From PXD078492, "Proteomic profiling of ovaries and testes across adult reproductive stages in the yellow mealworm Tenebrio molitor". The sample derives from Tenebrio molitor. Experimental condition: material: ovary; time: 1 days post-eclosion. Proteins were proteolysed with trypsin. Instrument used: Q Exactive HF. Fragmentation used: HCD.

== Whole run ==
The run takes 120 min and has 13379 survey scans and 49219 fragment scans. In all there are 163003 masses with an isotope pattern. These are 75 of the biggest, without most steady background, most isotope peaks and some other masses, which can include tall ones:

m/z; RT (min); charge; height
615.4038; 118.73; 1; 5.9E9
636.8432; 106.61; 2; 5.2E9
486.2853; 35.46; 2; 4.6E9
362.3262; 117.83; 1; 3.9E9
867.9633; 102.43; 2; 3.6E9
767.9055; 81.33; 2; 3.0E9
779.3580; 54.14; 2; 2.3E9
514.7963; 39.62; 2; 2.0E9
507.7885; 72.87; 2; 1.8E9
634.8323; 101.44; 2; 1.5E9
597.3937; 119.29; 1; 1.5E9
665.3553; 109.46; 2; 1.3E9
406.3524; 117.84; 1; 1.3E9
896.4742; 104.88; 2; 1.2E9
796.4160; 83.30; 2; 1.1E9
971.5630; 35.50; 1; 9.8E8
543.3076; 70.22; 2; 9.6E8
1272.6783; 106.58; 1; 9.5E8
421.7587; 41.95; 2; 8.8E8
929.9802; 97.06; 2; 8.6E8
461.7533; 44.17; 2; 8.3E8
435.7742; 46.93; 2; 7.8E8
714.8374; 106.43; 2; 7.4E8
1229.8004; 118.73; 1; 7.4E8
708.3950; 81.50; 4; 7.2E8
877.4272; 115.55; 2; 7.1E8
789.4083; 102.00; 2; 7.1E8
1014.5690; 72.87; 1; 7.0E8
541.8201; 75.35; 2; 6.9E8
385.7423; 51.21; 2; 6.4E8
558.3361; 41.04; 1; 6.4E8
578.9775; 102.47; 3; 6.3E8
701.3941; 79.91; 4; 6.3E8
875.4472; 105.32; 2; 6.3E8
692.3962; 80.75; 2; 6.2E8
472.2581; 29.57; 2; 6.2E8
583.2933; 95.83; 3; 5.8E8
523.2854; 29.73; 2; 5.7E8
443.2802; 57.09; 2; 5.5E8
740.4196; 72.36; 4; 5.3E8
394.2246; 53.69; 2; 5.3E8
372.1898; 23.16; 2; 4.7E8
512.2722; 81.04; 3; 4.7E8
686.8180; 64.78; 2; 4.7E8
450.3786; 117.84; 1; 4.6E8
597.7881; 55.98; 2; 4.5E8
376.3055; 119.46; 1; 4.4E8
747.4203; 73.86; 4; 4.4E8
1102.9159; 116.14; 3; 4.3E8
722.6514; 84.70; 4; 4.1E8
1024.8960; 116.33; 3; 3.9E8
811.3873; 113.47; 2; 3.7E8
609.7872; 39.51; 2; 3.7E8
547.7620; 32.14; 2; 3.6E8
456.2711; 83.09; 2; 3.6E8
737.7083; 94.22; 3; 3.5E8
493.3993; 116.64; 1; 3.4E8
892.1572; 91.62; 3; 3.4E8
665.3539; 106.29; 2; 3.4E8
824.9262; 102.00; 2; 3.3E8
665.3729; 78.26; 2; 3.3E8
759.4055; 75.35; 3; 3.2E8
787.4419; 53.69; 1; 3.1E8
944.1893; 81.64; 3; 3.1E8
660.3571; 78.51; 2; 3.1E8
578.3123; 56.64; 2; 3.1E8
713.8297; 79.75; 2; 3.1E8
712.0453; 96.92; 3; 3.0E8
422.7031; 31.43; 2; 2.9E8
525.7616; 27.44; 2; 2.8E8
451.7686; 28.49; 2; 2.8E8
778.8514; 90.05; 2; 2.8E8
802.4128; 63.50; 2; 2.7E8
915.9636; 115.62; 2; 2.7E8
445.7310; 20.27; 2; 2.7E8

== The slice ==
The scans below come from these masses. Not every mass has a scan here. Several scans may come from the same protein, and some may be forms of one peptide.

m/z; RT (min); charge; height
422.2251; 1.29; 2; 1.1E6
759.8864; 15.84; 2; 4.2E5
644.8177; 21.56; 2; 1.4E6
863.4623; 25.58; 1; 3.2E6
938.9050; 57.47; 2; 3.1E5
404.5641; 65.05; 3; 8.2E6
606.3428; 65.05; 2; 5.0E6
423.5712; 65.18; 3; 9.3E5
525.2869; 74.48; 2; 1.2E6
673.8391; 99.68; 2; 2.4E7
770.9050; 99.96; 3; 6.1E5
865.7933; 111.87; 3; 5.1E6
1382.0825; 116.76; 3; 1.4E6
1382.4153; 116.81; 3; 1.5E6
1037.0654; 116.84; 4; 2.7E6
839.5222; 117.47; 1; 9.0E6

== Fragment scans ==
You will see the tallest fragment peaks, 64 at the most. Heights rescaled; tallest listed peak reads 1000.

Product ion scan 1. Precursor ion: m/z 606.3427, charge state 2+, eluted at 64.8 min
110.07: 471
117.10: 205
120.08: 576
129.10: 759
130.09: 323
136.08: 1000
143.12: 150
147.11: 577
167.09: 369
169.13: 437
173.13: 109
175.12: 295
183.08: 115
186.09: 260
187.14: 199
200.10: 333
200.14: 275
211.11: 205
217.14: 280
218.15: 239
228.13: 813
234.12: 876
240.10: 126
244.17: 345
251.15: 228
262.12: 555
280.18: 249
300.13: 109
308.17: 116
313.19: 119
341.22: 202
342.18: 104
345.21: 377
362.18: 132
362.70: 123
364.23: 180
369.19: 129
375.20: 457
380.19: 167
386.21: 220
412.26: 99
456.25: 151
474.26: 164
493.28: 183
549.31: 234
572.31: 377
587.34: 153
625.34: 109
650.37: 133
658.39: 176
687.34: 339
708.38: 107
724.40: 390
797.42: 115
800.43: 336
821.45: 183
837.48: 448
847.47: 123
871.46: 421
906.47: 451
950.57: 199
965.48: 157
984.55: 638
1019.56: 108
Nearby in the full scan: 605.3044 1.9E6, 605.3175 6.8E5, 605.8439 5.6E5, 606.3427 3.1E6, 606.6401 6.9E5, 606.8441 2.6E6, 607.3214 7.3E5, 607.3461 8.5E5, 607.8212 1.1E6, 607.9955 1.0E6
Peak identities: {"147.11": "y1", "345.21": "y3", "474.26": "y4", "587.34": "y5", "724.40": "y6", "362.70": "y6²⁺", "837.48": "y7", "950.57": "y8", "262.12": "b2", "375.20": "b3", "625.34": "b5", "129.10": "y1-H2O", "130.09": "y1-NH3", "456.25": "y4-H2O", "234.12": "a2", "362.18": "int(HIE-H2O)", "364.23": "int(IIH)", "380.19": "int(HIE)", "493.28": "int(IHIE)", "110.07": "immonium H", "120.08": "immonium F"}
First choice: NFIIHIEPTK, very high, 99%
Protein: [histone H3]-trimethyl-L-lysine(9) demethylase (GEV33_014301, A0A8J6L4W3)

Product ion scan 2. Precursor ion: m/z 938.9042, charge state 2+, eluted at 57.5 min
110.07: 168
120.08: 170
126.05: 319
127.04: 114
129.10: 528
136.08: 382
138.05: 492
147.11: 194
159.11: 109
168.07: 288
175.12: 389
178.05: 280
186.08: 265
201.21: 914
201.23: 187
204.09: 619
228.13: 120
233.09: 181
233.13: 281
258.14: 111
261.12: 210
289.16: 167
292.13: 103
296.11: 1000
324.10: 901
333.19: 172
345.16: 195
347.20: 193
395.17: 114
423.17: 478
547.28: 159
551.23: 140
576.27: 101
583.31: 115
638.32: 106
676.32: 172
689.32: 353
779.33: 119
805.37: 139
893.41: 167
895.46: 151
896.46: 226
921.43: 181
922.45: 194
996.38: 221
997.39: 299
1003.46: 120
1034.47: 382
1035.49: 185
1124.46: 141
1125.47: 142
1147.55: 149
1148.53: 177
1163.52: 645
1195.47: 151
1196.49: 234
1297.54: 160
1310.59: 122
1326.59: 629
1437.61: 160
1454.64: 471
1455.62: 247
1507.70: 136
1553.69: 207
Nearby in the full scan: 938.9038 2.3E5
Peak identities: {"175.12": "y1", "347.20": "y3", "547.28": "y5", "676.32": "y6", "805.37": "y7", "1034.47": "y9", "1163.52": "y10", "1326.59": "y11", "1454.64": "y12", "1553.69": "y13", "324.10": "b2", "423.17": "b3", "551.23": "b4", "1437.61": "y12-NH3", "296.11": "a2", "395.17": "a3", "136.08": "immonium Y"}
First choice: C[Carbamidomethyl]YVQYETQEEAEATR, very high, 99%
Protein: RRM domain-containing protein (GEV33_009778, A0A8J6HE66)

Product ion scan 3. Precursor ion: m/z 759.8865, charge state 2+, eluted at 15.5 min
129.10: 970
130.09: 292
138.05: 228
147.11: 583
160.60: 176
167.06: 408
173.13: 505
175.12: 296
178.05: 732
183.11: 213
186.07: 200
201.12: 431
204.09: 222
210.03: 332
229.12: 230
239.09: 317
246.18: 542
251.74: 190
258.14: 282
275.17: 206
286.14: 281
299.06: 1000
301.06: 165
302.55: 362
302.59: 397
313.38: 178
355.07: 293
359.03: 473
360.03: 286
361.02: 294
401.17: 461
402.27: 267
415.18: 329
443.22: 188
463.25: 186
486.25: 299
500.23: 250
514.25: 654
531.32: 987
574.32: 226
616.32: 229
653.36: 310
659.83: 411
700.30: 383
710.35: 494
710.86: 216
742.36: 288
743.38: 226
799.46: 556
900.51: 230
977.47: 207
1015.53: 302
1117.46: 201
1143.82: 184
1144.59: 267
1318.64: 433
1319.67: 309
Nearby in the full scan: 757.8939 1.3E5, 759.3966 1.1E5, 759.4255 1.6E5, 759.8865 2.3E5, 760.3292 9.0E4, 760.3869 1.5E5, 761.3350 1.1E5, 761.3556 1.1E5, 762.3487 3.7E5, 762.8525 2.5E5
Peak identities: {"147.11": "y1", "275.17": "y2", "574.32": "y5", "799.46": "y7", "900.51": "y8", "1015.53": "y9", "1144.59": "y10", "616.32": "y11²⁺", "1318.64": "y12", "659.83": "y12²⁺", "710.35": "y13²⁺", "201.12": "b2", "129.10": "y1-H2O", "130.09": "y1-NH3", "258.14": "y2-NH3", "183.11": "b2-H2O", "173.13": "a2", "653.36": "int(PKGEIQ)"}
First choice: VTSSEDTPKGEIQK, very high, 99%
Protein: RRM domain-containing protein (GEV33_009778, A0A8J6HE66)

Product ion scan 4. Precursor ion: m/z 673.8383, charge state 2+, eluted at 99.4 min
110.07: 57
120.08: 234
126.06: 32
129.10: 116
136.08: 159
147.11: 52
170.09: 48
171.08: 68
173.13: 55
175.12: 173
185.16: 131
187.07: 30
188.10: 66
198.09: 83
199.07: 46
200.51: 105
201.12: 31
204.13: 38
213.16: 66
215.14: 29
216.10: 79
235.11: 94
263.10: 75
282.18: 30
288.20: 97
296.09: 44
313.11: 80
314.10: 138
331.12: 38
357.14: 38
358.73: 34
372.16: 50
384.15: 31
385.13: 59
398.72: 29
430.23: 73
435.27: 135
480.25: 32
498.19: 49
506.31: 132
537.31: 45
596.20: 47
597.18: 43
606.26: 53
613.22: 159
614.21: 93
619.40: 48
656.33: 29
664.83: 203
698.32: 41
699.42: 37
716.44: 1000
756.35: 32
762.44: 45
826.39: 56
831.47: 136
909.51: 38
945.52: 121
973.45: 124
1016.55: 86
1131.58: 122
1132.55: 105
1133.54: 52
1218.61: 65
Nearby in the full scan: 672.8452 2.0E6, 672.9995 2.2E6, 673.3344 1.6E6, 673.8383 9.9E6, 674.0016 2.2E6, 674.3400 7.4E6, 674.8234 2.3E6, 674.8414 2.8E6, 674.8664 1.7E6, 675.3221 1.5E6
Peak identities: {"175.12": "y1", "288.20": "y2", "435.27": "y3", "506.31": "y4", "619.40": "y5", "716.44": "y6", "358.73": "y6²⁺", "831.47": "y7", "1016.55": "y9", "1131.58": "y10", "1218.61": "y11", "216.10": "b2", "331.12": "b3", "699.42": "y6-NH3", "198.09": "b2-H2O", "199.07": "b2-NH3", "313.11": "b3-H2O", "314.10": "b3-NH3", "384.15": "b4-H2O", "385.13": "b4-NH3", "498.19": "b5-H2O", "613.22": "b6-H2O", "188.10": "a2", "664.83": "precursor-H2O²⁺", "187.07": "int(DA)", "282.18": "int(PLA)", "120.08": "immonium F"}
First choice: QSDANDPLAFLR, very high, 99%
Protein: [histone H3]-trimethyl-L-lysine(9) demethylase (GEV33_014301, A0A8J6L4W3)

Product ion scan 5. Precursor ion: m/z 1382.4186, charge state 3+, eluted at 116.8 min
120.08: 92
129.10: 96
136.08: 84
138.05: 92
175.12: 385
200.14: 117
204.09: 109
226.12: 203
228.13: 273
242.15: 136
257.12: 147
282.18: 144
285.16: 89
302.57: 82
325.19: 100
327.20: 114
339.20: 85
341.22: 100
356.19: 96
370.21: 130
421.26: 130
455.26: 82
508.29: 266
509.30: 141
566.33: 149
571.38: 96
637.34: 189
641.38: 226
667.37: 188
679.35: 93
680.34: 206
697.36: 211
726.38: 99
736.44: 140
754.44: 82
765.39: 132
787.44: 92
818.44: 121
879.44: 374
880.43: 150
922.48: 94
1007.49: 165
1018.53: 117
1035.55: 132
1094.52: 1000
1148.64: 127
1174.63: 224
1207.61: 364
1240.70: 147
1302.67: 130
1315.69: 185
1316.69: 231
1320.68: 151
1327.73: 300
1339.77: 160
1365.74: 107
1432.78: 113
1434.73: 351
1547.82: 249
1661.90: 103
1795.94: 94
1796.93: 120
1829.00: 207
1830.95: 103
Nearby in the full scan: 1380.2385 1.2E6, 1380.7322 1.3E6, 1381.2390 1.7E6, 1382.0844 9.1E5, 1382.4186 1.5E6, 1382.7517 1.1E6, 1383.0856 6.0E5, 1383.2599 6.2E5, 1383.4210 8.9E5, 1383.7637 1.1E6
Peak identities: {"175.12": "y1", "421.26": "y3", "508.29": "y4", "637.34": "y5", "765.39": "y6", "879.44": "y7", "1007.49": "y8", "1094.52": "y9", "1207.61": "y10", "1320.68": "y11", "1434.73": "y12", "1547.82": "y13", "1829.00": "y16", "228.13": "b2", "327.20": "b3", "455.26": "b4", "697.36": "b6", "922.48": "b8", "1035.55": "b9", "1148.64": "b10", "1432.78": "b13", "1302.67": "y11-H2O", "679.35": "b6-H2O", "680.34": "b6-NH3", "1018.53": "b9-NH3", "1315.69": "b12-H2O", "1316.69": "b12-NH3", "200.14": "a2", "226.12": "int(PQ)", "242.15": "int(QL)", "257.12": "int(QQ)", "282.18": "int(PAL)", "285.16": "int(NAV)", "339.20": "int(PQL)", "341.22": "int(LLN)", "356.19": "int(VQQ)", "370.21": "int(LQQ)", "566.33": "int(PQLLN)", "120.08": "immonium F"}
First choice: QVVQQNPQLLNAVLQQLGQTNPALLNLISQNQESFVR isolated at M+2, high, 95%
Protein: [histone H3]-trimethyl-L-lysine(9) demethylase (GEV33_014301, A0A8J6L4W3)

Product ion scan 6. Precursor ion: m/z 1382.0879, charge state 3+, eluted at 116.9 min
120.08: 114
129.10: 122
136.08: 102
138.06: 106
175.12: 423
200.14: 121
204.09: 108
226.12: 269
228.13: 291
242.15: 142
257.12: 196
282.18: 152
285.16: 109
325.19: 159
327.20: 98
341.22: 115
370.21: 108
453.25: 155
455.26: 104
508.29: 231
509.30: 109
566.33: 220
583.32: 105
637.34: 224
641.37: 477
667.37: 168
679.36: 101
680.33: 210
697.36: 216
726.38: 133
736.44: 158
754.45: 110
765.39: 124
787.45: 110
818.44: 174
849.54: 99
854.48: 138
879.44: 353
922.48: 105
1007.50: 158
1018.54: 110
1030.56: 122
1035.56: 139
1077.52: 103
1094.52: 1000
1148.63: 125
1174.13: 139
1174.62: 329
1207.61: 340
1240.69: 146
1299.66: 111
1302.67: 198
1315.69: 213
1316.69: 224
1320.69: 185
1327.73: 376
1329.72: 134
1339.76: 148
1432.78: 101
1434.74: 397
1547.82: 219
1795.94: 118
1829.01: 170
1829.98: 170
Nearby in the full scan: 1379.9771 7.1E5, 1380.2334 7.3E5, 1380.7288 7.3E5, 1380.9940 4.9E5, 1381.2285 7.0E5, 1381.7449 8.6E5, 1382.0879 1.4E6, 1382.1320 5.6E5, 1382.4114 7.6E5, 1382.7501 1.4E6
Peak identities: {"175.12": "y1", "508.29": "y4", "765.39": "y6", "879.44": "y7", "1007.50": "y8", "1094.52": "y9", "1207.61": "y10", "1320.69": "y11", "1434.74": "y12", "1547.82": "y13", "1829.01": "y16", "1299.66": "y23²⁺", "228.13": "b2", "327.20": "b3", "455.26": "b4", "583.32": "b5", "697.36": "b6", "922.48": "b8", "1035.56": "b9", "1148.63": "b10", "1432.78": "b13", "1302.67": "y11-H2O", "679.36": "b6-H2O", "680.33": "b6-NH3", "1018.54": "b9-NH3", "1315.69": "b12-H2O", "1316.69": "b12-NH3", "200.14": "a2", "226.12": "int(PQ)", "242.15": "int(QL)", "257.12": "int(QQ)", "282.18": "int(PAL)", "285.16": "int(NAV)", "341.22": "int(LLN)", "370.21": "int(LQQ)", "566.33": "int(PQLLN)", "120.08": "immonium F"}
First choice: QVVQQNPQLLNAVLQQLGQTNPALLNLISQNQESFVR isolated at M+1, high, 95%
Protein: [histone H3]-trimethyl-L-lysine(9) demethylase (GEV33_014301, A0A8J6L4W3)

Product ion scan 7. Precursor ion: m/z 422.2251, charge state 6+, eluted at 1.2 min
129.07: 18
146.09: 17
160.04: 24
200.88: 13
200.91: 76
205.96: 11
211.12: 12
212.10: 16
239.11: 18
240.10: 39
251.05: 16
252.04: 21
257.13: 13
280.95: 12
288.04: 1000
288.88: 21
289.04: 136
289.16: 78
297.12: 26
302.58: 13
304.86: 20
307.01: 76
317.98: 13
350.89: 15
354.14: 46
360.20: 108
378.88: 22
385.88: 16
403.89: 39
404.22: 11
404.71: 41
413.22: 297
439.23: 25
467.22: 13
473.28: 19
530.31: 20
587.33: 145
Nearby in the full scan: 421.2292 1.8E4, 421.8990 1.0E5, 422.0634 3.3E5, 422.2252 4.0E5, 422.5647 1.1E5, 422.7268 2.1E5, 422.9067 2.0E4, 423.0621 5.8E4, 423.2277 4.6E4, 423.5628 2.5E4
Peak identities: no assignments
First choice: unassigned

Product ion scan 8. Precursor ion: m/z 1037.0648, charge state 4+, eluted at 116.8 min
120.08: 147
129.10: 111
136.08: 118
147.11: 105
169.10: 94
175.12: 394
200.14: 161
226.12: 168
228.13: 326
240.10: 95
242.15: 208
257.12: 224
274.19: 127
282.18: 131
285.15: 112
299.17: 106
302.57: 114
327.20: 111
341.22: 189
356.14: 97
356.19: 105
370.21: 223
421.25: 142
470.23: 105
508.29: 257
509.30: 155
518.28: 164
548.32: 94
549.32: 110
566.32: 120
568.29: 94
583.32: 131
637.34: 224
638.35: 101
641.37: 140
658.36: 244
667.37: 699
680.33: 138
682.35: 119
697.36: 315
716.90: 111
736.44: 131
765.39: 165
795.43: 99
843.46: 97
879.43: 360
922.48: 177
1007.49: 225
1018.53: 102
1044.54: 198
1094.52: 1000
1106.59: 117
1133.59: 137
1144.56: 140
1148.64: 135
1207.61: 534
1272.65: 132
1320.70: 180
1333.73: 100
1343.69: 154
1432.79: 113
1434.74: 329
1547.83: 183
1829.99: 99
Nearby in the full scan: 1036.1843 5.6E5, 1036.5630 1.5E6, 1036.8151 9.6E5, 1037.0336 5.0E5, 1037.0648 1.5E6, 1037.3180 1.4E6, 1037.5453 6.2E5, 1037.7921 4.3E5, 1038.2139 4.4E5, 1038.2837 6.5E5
Peak identities: {"175.12": "y1", "274.19": "y2", "421.25": "y3", "508.29": "y4", "637.34": "y5", "765.39": "y6", "879.43": "y7", "1007.49": "y8", "1094.52": "y9", "1207.61": "y10", "1320.70": "y11", "1434.74": "y12", "1547.83": "y13", "228.13": "b2", "327.20": "b3", "583.32": "b5", "697.36": "b6", "922.48": "b8", "1148.64": "b10", "1333.73": "b12", "1432.79": "b13", "680.33": "b6-NH3", "1018.53": "b9-NH3", "200.14": "a2", "169.10": "int(PA)", "226.12": "int(PQ)", "242.15": "int(QL)", "257.12": "int(QQ)", "282.18": "int(PAL)", "285.15": "int(NAV)", "299.17": "int(LNA)", "341.22": "int(LLN)", "356.19": "int(VQQ)", "370.21": "int(LQQ)", "470.23": "int(VQQN)", "120.08": "immonium F"}
First choice: QVVQQNPQLLNAVLQQLGQTNPALLNLISQNQESFVR isolated at M+2, high, 95%
Protein: [histone H3]-trimethyl-L-lysine(9) demethylase (GEV33_014301, A0A8J6L4W3)

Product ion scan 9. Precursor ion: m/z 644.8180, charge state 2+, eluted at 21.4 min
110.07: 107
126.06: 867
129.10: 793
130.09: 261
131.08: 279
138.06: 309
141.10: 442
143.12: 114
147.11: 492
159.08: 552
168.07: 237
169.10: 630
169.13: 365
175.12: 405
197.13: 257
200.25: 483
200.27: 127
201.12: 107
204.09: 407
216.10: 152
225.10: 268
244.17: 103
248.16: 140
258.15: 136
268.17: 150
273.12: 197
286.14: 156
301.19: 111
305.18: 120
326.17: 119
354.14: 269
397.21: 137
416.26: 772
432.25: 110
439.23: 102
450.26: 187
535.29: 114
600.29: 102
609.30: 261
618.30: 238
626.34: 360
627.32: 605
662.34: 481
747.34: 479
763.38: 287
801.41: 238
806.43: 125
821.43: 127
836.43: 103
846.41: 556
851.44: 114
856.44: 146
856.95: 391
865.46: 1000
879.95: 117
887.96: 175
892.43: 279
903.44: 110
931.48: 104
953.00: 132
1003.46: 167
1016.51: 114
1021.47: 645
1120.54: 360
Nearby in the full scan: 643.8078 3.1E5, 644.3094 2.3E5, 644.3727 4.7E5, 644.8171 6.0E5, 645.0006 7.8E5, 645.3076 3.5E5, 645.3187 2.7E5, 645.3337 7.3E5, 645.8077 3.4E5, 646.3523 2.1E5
Peak identities: {"147.11": "y1", "248.16": "y2", "450.26": "y4", "662.34": "y6", "763.38": "y7", "892.43": "y8", "1021.47": "y9", "1120.54": "y10", "609.30": "y11²⁺", "169.10": "b2", "268.17": "b3", "397.21": "b4", "129.10": "y1-H2O", "130.09": "y1-NH3", "1003.46": "y9-H2O", "600.29": "y11-H2O²⁺", "141.10": "a2", "326.17": "int(PVE)"}
First choice: APVEETPDTTTK, very high, 99%
Protein: RRM domain-containing protein (GEV33_009778, A0A8J6HE66)

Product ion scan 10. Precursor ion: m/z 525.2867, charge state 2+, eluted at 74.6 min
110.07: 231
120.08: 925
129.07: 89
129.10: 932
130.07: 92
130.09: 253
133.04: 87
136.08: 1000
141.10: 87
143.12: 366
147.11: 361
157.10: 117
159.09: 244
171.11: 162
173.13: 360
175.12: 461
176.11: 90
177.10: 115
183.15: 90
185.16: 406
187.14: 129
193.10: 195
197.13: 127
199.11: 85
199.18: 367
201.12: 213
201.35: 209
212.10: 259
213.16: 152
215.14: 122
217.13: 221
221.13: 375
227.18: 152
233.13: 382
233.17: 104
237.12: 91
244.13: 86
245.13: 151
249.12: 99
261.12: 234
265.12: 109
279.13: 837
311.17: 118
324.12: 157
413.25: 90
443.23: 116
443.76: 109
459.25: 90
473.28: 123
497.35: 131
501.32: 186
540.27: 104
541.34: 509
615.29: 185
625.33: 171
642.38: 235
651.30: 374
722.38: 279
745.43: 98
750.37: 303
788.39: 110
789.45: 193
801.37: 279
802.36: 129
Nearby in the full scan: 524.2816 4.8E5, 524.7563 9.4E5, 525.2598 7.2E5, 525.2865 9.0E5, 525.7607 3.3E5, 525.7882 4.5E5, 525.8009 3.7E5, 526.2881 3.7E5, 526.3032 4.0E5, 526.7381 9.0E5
Peak identities: {"147.11": "y1", "541.34": "y5", "642.38": "y6", "789.45": "y7", "443.76": "y8²⁺", "261.12": "b2", "129.10": "y1-H2O", "130.09": "y1-NH3", "233.13": "a2", "443.23": "int(PFTP)", "120.08": "immonium F", "136.08": "immonium Y"}
First choice: YPFTPPSIK, very high, 99%
Protein: Ubiquitin-conjugating enzyme E2 T (GEV33_002743, A0A8J6HSR0)

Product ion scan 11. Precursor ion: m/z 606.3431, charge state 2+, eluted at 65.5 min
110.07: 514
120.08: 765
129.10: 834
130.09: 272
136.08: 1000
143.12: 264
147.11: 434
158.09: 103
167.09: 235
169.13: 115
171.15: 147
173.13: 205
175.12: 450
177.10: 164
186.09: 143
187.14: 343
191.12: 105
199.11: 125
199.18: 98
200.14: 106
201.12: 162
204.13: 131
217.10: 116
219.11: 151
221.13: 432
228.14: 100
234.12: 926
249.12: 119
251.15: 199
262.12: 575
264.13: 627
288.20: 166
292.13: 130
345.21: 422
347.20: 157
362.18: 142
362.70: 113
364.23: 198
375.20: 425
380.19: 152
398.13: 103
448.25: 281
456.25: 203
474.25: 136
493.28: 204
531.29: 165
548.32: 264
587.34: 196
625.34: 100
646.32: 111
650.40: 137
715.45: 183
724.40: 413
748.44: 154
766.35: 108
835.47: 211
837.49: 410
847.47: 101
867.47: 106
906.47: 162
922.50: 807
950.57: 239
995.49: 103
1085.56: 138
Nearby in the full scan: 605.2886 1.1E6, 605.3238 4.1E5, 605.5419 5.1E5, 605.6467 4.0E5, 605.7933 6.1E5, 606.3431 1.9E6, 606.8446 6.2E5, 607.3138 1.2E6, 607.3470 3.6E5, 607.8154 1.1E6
Same precursor as scan 1. The peaks in common include that scan's y1, y3, y4, y5, y6, y6²⁺, y7 and y8.
Peak identities: {"147.11": "y1", "345.21": "y3", "474.25": "y4", "587.34": "y5", "724.40": "y6", "362.70": "y6²⁺", "837.49": "y7", "950.57": "y8", "262.12": "b2", "375.20": "b3", "625.34": "b5", "867.47": "b7", "129.10": "y1-H2O", "130.09": "y1-NH3", "456.25": "y4-H2O", "234.12": "a2", "347.20": "a3", "362.18": "int(HIE-H2O)", "364.23": "int(IIH)", "380.19": "int(HIE)", "493.28": "int(IHIE)", "110.07": "immonium H", "120.08": "immonium F"}
First choice: NFIIHIEPTK, very high, 99%
Protein: [histone H3]-trimethyl-L-lysine(9) demethylase (GEV33_014301, A0A8J6L4W3)

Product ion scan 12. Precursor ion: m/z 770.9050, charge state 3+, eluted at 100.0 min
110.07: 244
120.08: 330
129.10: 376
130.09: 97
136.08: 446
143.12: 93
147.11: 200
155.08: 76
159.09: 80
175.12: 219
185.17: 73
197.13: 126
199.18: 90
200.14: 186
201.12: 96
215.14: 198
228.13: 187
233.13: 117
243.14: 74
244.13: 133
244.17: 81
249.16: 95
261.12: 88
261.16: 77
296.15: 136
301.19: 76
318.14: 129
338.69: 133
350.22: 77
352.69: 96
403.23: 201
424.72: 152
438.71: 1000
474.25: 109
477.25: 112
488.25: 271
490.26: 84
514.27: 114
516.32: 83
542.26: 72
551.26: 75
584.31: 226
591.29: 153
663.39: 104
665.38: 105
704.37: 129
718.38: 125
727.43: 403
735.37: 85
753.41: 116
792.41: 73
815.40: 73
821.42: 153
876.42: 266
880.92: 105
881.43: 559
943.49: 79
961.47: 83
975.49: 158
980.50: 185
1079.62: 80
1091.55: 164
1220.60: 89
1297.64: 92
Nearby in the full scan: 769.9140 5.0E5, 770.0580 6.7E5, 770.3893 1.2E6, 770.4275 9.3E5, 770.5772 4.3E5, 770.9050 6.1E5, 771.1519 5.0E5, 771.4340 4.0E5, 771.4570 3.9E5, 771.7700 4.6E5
Peak identities: no assignments
First choice: no confident match

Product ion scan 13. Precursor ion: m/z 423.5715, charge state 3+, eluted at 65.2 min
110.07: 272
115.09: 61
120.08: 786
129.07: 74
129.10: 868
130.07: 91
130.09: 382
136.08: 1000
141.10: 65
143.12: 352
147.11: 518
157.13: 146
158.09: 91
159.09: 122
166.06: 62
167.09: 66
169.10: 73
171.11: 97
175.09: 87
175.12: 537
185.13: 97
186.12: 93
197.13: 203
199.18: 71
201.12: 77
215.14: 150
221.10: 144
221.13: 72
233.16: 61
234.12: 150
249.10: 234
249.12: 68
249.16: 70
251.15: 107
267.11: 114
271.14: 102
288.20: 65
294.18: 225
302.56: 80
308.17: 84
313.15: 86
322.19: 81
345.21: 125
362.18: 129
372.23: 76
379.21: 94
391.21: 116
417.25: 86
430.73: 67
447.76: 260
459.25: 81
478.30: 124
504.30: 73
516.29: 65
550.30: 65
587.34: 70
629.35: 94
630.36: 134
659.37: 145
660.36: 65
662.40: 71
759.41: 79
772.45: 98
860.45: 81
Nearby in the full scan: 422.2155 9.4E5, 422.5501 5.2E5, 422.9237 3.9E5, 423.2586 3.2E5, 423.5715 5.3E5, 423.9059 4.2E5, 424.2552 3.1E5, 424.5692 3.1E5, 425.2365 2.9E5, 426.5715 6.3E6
Relative to scan 11, this peptide measures about 57.02 Da heavier. Recurring here: scan 11's y1, y3 and y5. Shifted by that mass, divided by the ion's charge: scan 11's y6²⁺ to 391.21.
Peak identities: {"147.11": "y1", "345.21": "y3", "587.34": "y5", "391.21": "y6²⁺", "447.76": "y7²⁺", "504.30": "y8²⁺", "129.10": "y1-H2O", "130.09": "y1-NH3", "234.12": "a2", "550.30": "int(IH[Carbamidomethyl]IE)", "110.07": "immonium H", "120.08": "immonium F"}
First choice: NFIIH[Carbamidomethyl]IEPTK, moderate, 70%
Protein: [histone H3]-trimethyl-L-lysine(9) demethylase (GEV33_014301, A0A8J6L4W3), if the peptide is right

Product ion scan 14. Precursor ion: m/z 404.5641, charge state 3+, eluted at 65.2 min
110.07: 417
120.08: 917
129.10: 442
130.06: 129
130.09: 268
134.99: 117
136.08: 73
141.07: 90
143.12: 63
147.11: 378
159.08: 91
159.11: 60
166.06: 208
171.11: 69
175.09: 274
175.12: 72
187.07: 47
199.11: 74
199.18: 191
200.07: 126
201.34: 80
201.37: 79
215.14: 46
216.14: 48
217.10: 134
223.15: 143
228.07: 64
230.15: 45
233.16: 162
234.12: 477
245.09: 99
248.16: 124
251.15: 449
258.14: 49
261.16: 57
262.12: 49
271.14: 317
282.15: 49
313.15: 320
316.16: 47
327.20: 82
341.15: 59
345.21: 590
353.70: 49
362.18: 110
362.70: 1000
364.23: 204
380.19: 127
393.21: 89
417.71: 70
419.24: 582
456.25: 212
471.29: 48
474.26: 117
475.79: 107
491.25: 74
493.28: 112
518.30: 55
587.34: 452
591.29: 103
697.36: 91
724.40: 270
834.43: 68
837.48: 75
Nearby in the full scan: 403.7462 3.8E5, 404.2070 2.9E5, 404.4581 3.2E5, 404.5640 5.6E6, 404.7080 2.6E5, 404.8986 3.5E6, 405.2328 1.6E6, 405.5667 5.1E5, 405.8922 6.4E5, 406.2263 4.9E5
The same neutral mass as scan 1, at another charge and at about the same time. Shared peaks include that scan's b2, y1, y3, y4, y5, y6, y6²⁺ and y7.
Peak identities: {"147.11": "y1", "248.16": "y2", "345.21": "y3", "474.26": "y4", "587.34": "y5", "724.40": "y6", "362.70": "y6²⁺", "837.48": "y7", "419.24": "y7²⁺", "475.79": "y8²⁺", "262.12": "b2", "129.10": "y1-H2O", "130.09": "y1-NH3", "230.15": "y2-H2O", "327.20": "y3-H2O", "456.25": "y4-H2O", "353.70": "y6-H2O²⁺", "245.09": "b2-NH3", "234.12": "a2", "171.11": "int(PT-CO)", "199.11": "int(PT)", "223.15": "int(IH-CO)", "233.16": "int(FI-CO)", "251.15": "int(IH)", "261.16": "int(FI)", "362.18": "int(HIE-H2O)", "364.23": "int(IIH)", "380.19": "int(HIE)", "493.28": "int(IHIE)", "110.07": "immonium H", "120.08": "immonium F"}
First choice: NFIIHIEPTK, very high, 99%
Protein: [histone H3]-trimethyl-L-lysine(9) demethylase (GEV33_014301, A0A8J6L4W3)

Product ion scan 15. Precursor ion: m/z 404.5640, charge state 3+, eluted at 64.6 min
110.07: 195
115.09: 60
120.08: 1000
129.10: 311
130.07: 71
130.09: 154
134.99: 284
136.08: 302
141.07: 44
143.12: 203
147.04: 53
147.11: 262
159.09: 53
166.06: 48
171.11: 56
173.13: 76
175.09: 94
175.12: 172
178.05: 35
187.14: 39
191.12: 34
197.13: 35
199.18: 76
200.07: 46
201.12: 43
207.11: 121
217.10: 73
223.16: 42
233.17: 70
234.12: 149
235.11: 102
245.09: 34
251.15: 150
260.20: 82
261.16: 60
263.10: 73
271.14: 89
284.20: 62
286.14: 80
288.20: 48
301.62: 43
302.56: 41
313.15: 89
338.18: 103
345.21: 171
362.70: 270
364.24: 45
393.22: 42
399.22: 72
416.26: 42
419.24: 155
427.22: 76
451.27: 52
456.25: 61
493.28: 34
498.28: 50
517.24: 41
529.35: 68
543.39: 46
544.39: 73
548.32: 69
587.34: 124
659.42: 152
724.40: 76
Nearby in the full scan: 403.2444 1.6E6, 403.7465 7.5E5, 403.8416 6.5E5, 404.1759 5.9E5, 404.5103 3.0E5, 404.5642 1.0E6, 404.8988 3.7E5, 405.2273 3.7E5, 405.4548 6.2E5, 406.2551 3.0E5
The same precursor as scan 14. Recurring here: that scan's y1, y3, y5, y6, y6²⁺ and y7²⁺.
Peak identities: {"147.11": "y1", "345.21": "y3", "587.34": "y5", "724.40": "y6", "362.70": "y6²⁺", "419.24": "y7²⁺", "129.10": "y1-H2O", "130.09": "y1-NH3", "456.25": "y4-H2O", "245.09": "b2-NH3", "234.12": "a2", "364.24": "int(IIH)", "493.28": "int(IHIE)", "110.07": "immonium H", "120.08": "immonium F"}
First choice: NFIIHIEPTK, very high, 99%
Protein: [histone H3]-trimethyl-L-lysine(9) demethylase (GEV33_014301, A0A8J6L4W3)

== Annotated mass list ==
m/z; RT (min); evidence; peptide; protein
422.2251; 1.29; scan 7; unknown; -
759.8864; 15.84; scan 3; VTSSEDTPKGEIQK; RRM domain-containing protein (A0A8J6HE66)
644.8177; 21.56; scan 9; APVEETPDTTTK; RRM domain-containing protein (A0A8J6HE66)
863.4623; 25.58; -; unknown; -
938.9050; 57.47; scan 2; C[Carbamidomethyl]YVQYETQEEAEATR; RRM domain-containing protein (A0A8J6HE66)
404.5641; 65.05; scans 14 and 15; NFIIHIEPTK; [histone H3]-trimethyl-L-lysine(9) demethylase (A0A8J6L4W3)
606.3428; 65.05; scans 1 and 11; NFIIHIEPTK; [histone H3]-trimethyl-L-lysine(9) demethylase (A0A8J6L4W3)
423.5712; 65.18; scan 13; NFIIH[Carbamidomethyl]IEPTK (uncertain); [histone H3]-trimethyl-L-lysine(9) demethylase (A0A8J6L4W3), if the peptide is right
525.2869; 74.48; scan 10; YPFTPPSIK; Ubiquitin-conjugating enzyme E2 T (A0A8J6HSR0)
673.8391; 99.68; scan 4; QSDANDPLAFLR; [histone H3]-trimethyl-L-lysine(9) demethylase (A0A8J6L4W3)
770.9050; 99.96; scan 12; unknown; -
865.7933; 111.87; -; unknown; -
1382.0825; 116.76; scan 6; QVVQQNPQLLNAVLQQLGQTNPALLNLISQNQESFVR isolated at M+1; [histone H3]-trimethyl-L-lysine(9) demethylase (A0A8J6L4W3)
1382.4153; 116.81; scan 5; QVVQQNPQLLNAVLQQLGQTNPALLNLISQNQESFVR isolated at M+2; [histone H3]-trimethyl-L-lysine(9) demethylase (A0A8J6L4W3)
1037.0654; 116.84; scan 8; QVVQQNPQLLNAVLQQLGQTNPALLNLISQNQESFVR isolated at M+2; [histone H3]-trimethyl-L-lysine(9) demethylase (A0A8J6L4W3)
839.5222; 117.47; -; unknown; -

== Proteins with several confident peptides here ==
- Scans 1, 4, 5, 6, 8, 11, 14 and 15: 3 peptides of [histone H3]-trimethyl-L-lysine(9) demethylase (GEV33_014301, A0A8J6L4W3). These scans cover residues 12-21, 221-232 and 242-278 of its 1604 residues. Scan 13 may belong here too.
- Scans 2, 3 and 9: 3 peptides of RRM domain-containing protein (GEV33_009778, A0A8J6HE66). These scans cover residues 54-65, 82-95 and 672-686 of its 877 residues.